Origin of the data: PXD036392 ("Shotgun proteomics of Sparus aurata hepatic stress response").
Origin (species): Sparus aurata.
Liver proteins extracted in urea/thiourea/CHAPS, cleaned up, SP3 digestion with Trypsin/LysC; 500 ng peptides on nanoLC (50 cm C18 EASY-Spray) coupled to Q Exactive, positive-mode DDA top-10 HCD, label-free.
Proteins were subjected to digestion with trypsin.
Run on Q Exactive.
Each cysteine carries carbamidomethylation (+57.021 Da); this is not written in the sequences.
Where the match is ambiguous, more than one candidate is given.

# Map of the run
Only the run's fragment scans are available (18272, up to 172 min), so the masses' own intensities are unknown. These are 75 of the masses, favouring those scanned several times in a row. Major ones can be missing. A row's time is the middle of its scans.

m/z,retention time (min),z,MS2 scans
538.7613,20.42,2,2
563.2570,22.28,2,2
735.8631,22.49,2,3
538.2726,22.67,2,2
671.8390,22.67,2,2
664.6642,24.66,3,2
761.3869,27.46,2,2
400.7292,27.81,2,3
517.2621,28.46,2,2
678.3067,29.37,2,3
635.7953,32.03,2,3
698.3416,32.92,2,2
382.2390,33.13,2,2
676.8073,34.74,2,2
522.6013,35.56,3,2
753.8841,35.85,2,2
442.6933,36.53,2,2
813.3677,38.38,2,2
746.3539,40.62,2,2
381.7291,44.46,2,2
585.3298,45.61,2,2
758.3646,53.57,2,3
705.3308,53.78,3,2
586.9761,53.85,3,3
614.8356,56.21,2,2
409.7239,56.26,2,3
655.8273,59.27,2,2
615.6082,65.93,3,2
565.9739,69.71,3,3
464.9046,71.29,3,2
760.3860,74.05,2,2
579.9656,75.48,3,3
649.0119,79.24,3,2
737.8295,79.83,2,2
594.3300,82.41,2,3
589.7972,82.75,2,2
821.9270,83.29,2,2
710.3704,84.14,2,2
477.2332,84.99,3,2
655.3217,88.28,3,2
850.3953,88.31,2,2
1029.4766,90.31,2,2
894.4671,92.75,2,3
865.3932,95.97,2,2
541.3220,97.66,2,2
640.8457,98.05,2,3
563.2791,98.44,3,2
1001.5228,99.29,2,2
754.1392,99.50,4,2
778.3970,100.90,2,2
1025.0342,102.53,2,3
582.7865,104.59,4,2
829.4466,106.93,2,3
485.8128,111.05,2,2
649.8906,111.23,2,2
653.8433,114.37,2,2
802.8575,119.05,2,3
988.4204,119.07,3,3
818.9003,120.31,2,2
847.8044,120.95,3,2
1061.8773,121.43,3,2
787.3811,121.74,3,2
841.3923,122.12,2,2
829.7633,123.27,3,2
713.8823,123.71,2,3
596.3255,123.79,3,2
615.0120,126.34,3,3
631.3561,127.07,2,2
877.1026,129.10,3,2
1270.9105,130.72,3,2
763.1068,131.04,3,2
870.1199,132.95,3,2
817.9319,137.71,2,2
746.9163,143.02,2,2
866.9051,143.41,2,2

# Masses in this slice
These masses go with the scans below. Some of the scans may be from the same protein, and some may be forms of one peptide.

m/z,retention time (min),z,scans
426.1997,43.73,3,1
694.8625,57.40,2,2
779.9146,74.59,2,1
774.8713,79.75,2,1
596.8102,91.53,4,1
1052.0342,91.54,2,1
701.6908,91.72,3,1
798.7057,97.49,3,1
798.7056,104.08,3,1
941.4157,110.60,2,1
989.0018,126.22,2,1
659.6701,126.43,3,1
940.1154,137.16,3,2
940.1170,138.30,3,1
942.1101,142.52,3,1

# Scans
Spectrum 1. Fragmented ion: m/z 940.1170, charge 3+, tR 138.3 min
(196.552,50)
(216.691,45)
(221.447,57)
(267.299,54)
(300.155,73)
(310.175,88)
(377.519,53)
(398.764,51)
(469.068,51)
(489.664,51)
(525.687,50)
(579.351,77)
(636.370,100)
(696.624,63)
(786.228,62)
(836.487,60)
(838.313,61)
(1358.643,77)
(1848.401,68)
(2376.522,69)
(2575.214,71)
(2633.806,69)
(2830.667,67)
First choice: GIESVTEMVDANTICNTM[+15.9949]TVGGIVYK (uncertain, 60%)
Assigned peaks: 300.16 -> b3; 310.18 -> y2; 579.35 -> y5; 636.37 -> y6; 836.49 -> y8; 1358.64 -> y12

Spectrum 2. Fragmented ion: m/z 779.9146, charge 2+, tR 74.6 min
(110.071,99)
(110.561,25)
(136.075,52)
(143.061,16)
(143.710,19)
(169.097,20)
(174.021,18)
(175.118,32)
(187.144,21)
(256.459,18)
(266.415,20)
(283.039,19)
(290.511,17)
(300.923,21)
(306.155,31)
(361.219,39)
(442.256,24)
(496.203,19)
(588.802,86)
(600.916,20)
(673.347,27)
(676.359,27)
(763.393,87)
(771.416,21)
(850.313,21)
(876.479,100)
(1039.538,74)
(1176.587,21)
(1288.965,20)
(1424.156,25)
First choice: LTPAHYLSLSDVSR (secure, 99%)
Assigned peaks: 110.07 -> immonium H; 136.08 -> immonium Y; 169.10 -> PA internal; 175.12 -> y1; 187.14 -> a2; 306.16 -> PAH internal; 361.22 -> y3; 588.80 -> y10²⁺; 676.36 -> y6; 763.39 -> y7; 876.48 -> y8; 1039.54 -> y9; 1176.59 -> y10

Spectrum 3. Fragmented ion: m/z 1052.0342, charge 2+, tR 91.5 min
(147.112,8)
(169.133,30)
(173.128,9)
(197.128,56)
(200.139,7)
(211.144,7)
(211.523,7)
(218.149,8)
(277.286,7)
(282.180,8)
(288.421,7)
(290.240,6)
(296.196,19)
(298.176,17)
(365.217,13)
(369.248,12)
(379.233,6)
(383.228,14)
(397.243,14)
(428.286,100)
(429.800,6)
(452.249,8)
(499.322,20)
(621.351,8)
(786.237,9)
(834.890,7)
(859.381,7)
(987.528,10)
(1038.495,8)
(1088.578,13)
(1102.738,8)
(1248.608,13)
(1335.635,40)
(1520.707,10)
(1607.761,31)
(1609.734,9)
First choice: SLPVVSNASCTTNCLAPLAK (secure, 99%)
Assigned peaks: 147.11 -> y1; 169.13 -> PV-CO internal; 173.13 -> a2; 197.13 -> PV internal; 200.14 -> y2-H2O; 211.14 -> LP internal; 218.15 -> y2; 282.18 -> LAP internal; 296.20 -> PVV internal; 298.18 -> b3; 369.25 -> a4; 379.23 -> b4-H2O; 383.23 -> PVVS internal; 397.24 -> b4; 428.29 -> y4; 499.32 -> y5; 987.53 -> y9; 1088.58 -> y10; 1248.61 -> y11; 1335.64 -> y12; 1520.71 -> y14; 1607.76 -> y15

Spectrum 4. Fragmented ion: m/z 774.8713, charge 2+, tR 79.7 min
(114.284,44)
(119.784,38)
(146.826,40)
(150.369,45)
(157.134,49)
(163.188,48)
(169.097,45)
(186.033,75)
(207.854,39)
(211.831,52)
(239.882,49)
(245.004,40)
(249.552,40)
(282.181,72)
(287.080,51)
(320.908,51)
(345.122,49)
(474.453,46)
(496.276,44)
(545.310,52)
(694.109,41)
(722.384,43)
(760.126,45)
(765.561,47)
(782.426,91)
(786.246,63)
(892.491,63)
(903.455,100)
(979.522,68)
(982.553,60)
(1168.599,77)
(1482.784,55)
First choice: CPSLSTPESWGVTK (uncertain, 60%)
Assigned peaks: 345.12 -> b3; 903.46 -> y8

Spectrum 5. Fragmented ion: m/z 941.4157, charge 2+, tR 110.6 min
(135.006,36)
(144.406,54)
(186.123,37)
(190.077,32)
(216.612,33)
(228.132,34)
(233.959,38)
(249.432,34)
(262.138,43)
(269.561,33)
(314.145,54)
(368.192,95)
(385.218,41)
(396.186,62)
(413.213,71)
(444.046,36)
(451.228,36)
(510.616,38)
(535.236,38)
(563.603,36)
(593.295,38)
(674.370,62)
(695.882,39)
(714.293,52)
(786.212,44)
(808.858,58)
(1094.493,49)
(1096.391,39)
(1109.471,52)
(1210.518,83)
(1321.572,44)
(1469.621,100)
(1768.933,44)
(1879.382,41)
First choice: AGANVMQTFTFYSSDDK (probable, 90%)
Assigned peaks: 262.14 -> y2; 314.15 -> b4; 385.22 -> a5; 396.19 -> b5-NH3; 413.21 -> b5; 714.29 -> y6; 1109.47 -> y9; 1210.52 -> y10; 1321.57 -> y11-NH3; 1469.62 -> y12

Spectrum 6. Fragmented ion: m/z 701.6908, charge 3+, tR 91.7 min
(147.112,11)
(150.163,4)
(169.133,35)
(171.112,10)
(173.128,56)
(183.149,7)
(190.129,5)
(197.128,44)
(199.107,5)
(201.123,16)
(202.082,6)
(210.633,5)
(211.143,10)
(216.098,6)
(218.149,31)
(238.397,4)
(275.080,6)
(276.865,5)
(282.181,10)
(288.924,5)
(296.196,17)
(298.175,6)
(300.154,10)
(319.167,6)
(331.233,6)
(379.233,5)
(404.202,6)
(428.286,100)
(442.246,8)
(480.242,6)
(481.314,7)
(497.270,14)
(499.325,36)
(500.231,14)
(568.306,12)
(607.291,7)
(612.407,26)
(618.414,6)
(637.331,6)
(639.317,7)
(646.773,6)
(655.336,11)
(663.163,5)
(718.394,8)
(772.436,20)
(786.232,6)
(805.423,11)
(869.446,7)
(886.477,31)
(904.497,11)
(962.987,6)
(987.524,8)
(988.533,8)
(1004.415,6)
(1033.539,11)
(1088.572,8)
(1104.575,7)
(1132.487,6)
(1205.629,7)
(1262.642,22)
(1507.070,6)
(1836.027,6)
Same neutral mass as scan 3, at another charge and at about the same time. The peaks in common include scan 3's b3, y1, y2, y4, y5, y9 and y10.
First choice: SLPVVSNASCTTNCLAPLAK (secure, 99%)
Assigned peaks: 147.11 -> y1; 169.13 -> PV-CO internal; 173.13 -> a2; 183.15 -> LP-CO internal; 197.13 -> PV internal; 201.12 -> b2; 202.08 -> SN internal; 211.14 -> LP internal; 216.10 -> TN internal; 218.15 -> y2; 275.08 -> NC internal; 282.18 -> LAP internal; 296.20 -> PVV internal; 298.18 -> b3; 331.23 -> y3; 379.23 -> b4-H2O; 428.29 -> y4; 497.27 -> PVVSN internal; 499.33 -> y5; 568.31 -> PVVSNA internal; 612.41 -> y6; 772.44 -> y7; 869.45 -> y8-NH3; 886.48 -> y8; 987.52 -> y9; 988.53 -> y9 M+1; 1088.57 -> y10

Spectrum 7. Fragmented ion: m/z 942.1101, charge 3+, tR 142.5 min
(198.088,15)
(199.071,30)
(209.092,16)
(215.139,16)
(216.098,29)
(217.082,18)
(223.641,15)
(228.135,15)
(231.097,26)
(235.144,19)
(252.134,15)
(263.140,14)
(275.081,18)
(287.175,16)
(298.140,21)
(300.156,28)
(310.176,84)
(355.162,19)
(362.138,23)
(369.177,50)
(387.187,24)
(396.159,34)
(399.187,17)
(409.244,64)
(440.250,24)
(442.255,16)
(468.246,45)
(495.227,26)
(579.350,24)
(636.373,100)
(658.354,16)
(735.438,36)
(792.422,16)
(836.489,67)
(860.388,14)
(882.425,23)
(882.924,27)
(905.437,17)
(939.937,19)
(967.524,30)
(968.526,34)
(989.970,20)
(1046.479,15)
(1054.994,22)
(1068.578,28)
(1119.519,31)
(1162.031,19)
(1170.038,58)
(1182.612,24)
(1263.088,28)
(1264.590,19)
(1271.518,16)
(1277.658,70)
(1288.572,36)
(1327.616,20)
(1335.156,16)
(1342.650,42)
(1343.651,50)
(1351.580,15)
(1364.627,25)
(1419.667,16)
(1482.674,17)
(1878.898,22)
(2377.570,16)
First choice: GIESVTEMVDANTICNTMTVGGIVYK and a sodium ion in place of a proton (+21.982 Da), position not fixed by the fragments (probable, 90%)
Assigned peaks: 198.09 -> NT-H2O internal; 199.07 -> ES-H2O internal; 215.14 -> TI internal; 216.10 -> NT internal; 217.08 -> ES internal; 228.14 -> GGI internal; 231.10 -> TE internal; 235.14 -> VY-CO internal; 263.14 -> VY internal; 275.08 -> CN internal; 300.16 -> b3; 310.18 -> y2; 362.14 -> TEM internal; 369.18 -> b4-H2O; 387.19 -> b4; 409.24 -> y3; 468.25 -> b5-H2O; 579.35 -> y5; 636.37 -> y6; 735.44 -> y7; 836.49 -> y8; 939.94 -> y17²⁺; 967.52 -> y9; 968.53 -> y9 M+1; 1046.48 -> y19-NH3²⁺; 1054.99 -> y19²⁺; 1068.58 -> y10; 1119.52 -> y20²⁺; 1170.04 -> y21²⁺; 1182.61 -> y11; 1263.09 -> y23²⁺; 1327.62 -> y24²⁺; 1342.65 -> y12; 1343.65 -> y12 M+1; 1351.58 -> b13-H2O; 1482.67 -> b14

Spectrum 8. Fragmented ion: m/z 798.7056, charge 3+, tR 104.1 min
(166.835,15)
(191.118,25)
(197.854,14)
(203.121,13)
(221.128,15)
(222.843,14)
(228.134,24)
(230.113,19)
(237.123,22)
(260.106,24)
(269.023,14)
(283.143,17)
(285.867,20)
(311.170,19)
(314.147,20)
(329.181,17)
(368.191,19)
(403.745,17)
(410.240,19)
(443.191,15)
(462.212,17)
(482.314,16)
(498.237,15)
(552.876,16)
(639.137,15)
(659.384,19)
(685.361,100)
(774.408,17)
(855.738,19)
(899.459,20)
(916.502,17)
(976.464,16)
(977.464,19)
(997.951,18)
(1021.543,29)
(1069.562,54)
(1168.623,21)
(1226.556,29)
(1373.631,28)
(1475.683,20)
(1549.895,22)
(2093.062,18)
Compared with scan 5, this peptide measures about 512.28 Da heavier. Recurring here: scan 5's b4. Shifted by that mass: that scan's y2 to 774.41 (y6 here), y6 to 1226.56 (y10 here).
First choice: AGANVMQTFTFYSSDDKLENR (probable, 90%)
Assigned peaks: 314.15 -> b4; 659.38 -> y5; 774.41 -> y6; 976.46 -> y8; 977.46 -> y8 M+1; 1226.56 -> y10; 1373.63 -> y11

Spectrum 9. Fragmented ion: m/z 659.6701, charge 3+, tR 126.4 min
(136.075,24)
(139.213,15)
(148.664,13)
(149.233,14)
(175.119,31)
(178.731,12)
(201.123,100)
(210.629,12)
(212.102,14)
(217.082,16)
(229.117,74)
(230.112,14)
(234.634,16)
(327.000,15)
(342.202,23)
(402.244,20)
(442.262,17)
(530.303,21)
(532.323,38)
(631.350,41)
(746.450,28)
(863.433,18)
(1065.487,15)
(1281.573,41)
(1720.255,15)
First choice: DILLAAVSEDSTMTQINR (secure, 99%)
Assigned peaks: 175.12 -> y1; 201.12 -> a2; 212.10 -> TQ-H2O internal; 217.08 -> SE internal; 229.12 -> b2; 230.11 -> TQ internal; 342.20 -> b3; 402.24 -> y3; 530.30 -> y4; 631.35 -> y5; 863.43 -> y7; 1065.49 -> y9; 1281.57 -> y11

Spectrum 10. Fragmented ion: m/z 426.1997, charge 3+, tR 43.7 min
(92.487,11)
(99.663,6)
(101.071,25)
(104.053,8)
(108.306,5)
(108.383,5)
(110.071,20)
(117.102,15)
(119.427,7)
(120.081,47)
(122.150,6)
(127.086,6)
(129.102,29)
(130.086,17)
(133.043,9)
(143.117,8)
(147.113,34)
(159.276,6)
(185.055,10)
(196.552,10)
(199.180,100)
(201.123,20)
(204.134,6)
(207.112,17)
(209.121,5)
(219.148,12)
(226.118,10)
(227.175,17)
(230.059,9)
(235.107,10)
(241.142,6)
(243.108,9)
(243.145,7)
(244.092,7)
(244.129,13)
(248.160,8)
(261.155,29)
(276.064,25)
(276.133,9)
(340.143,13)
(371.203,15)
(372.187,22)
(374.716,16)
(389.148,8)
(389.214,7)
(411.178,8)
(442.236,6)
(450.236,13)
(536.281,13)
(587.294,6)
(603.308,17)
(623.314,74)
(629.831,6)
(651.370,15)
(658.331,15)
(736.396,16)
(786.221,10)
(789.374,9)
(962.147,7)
First choice: VCDLMAHMATK (probable, 90%)
Assigned peaks: 104.05 -> immonium M; 110.07 -> immonium H; 129.10 -> y1-H2O; 130.09 -> y1-NH3; 133.04 -> immonium C(cam); 147.11 -> y1; 248.16 -> y2; 450.24 -> y4; 587.29 -> y5; 658.33 -> y6; 789.37 -> y7

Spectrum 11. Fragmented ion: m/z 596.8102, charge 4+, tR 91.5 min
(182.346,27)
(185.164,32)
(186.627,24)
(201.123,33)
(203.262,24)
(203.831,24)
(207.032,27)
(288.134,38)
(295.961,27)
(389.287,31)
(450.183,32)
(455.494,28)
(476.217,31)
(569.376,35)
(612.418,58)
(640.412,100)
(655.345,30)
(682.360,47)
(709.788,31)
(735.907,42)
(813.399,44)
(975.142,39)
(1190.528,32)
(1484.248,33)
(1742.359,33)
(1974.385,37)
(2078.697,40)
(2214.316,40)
First choice: RVIISAPSADAPM[+15.9949]FVMGVNHQK (uncertain, 55%)
Assigned peaks: 569.38 -> b5; 612.42 -> a6; 640.41 -> b6; 682.36 -> y6; 813.40 -> y7

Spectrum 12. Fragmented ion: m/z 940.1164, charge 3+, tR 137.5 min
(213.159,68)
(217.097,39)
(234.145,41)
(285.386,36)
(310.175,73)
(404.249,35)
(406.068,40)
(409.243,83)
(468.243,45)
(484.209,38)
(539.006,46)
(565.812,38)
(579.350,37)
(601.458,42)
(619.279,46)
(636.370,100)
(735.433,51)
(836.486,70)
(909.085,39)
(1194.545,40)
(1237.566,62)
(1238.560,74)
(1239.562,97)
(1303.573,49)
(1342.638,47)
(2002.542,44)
Relative to scan 7, this peptide measures about 5.98 Da lighter. Recurring here: scan 7's y2, y3, y5, y6, y7, y8 and y12.
First choice: GIESVTEM[+15.9949]VDANTICNTMTVGGIVYK (probable, 90%)
Assigned peaks: 310.18 -> y2; 409.24 -> y3; 468.24 -> b5-H2O; 579.35 -> y5; 636.37 -> y6; 735.43 -> y7; 836.49 -> y8; 1342.64 -> y12

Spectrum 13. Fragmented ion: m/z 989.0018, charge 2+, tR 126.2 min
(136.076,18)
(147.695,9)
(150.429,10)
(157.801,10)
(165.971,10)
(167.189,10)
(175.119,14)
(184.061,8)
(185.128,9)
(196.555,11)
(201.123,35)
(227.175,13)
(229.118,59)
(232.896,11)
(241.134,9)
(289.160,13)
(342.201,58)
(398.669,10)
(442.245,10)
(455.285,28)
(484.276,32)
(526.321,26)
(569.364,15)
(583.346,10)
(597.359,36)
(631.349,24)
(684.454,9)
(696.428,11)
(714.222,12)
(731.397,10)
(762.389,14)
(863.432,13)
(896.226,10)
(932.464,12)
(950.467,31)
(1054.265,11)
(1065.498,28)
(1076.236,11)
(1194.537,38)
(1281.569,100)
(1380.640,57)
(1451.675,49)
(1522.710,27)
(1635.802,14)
Same neutral mass as scan 9, in a different charge state and at about the same time. The peaks in common include that scan's b2, b3, y1, y5, y7, y9 and y11.
First choice: DILLAAVSEDSTMTQINR (secure, 99%)
Assigned peaks: 175.12 -> y1; 185.13 -> LA internal; 201.12 -> a2; 227.18 -> IL internal; 229.12 -> b2; 289.16 -> y2; 342.20 -> b3; 455.29 -> b4; 526.32 -> b5; 569.36 -> a6; 597.36 -> b6; 631.35 -> y5; 696.43 -> b7; 762.39 -> y6; 863.43 -> y7; 932.46 -> y8-H2O; 950.47 -> y8; 1065.50 -> y9; 1194.54 -> y10; 1281.57 -> y11; 1380.64 -> y12; 1451.68 -> y13; 1522.71 -> y14; 1635.80 -> y15

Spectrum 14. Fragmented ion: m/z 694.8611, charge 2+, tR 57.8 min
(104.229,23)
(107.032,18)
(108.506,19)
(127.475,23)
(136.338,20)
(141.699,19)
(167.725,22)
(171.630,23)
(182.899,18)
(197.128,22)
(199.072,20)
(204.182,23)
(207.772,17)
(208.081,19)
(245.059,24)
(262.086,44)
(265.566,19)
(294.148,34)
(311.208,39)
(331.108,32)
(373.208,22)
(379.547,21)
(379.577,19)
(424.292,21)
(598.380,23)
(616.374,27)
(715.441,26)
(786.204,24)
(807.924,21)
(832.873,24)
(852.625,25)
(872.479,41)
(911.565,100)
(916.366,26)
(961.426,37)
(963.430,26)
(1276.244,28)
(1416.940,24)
First choice: M[+15.9949]NSEPVVIVSAAR (probable, 90%)
Assigned peaks: 245.06 -> b2-NH3; 262.09 -> b2; 331.11 -> b3-H2O; 616.37 -> y6; 715.44 -> y7; 911.57 -> y9

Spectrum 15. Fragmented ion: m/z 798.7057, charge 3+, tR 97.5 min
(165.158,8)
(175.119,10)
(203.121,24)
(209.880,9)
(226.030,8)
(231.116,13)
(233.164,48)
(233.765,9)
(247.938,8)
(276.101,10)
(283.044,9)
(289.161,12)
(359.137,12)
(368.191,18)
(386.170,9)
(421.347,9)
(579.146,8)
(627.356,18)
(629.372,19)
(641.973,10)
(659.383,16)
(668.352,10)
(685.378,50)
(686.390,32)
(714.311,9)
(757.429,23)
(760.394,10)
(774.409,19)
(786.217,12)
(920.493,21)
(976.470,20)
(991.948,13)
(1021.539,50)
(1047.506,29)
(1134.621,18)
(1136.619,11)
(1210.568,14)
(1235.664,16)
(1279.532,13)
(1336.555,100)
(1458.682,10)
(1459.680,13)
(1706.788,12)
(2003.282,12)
First choice: AGANVM[+15.9949]QTFTFYASDDKLENR (probable, 90%)
Assigned peaks: 175.12 -> y1; 289.16 -> y2; 659.38 -> y5; 774.41 -> y6; 976.47 -> y8; 1047.51 -> y9; 1210.57 -> y10; 1458.68 -> y12; 1459.68 -> y12 M+1; 1706.79 -> y14

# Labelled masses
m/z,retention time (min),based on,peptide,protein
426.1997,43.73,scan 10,VCDLMAHMATK,GAPDH
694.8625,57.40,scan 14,M[+15.9949]NSEPVVIVSAAR,ACAT2
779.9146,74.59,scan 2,LTPAHYLSLSDVSR,RPN2
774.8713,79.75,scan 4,CPSLSTPESWGVTK (uncertain),"a variant or close relative of BHMT, if the peptide is right"
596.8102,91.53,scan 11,RVIISAPSADAPM[+15.9949]FVMGVNHQK (uncertain),"GAPDH, if the peptide is right"
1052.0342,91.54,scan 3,SLPVVSNASCTTNCLAPLAK,GAPDH
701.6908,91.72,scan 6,SLPVVSNASCTTNCLAPLAK,GAPDH
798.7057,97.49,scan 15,AGANVM[+15.9949]QTFTFYASDDKLENR,BHMT
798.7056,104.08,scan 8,AGANVMQTFTFYSSDDKLENR,a variant or close relative of BHMT
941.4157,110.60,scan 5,AGANVMQTFTFYSSDDK,a variant or close relative of BHMT
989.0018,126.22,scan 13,DILLAAVSEDSTMTQINR,RPN2
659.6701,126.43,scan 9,DILLAAVSEDSTMTQINR,RPN2
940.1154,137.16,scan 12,GIESVTEM[+15.9949]VDANTICNTMTVGGIVYK,FABP1
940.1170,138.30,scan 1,GIESVTEMVDANTICNTM[+15.9949]TVGGIVYK (uncertain),"FABP1, if the peptide is right"
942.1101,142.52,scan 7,"GIESVTEMVDANTICNTMTVGGIVYK and a sodium ion in place of a proton (+21.982 Da), position not fixed by the fragments",FABP1

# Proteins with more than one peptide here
- Scans 2, 9 and 13: 2 peptides of Dolichyl-diphosphooligosaccharide--protein glycosyltransferase subunit 2 (RPN2, A0A671Z421). These scans cover residues 23-36 and 110-127 of its 653 residues.
- Scans 3, 6 and 10: 2 peptides of Glyceraldehyde-3-phosphate dehydrogenase (GAPDH, A0A671WIK2). These scans cover residues 141-160 and 322-332 of its 333 residues. Scan 11 may belong here too.
- Scans 5, 8 and 15: 3 peptides of Betaine homocysteine methyltransferase (BHMT, Q1KMD2) or of its close relatives. Scan 4 may belong here too.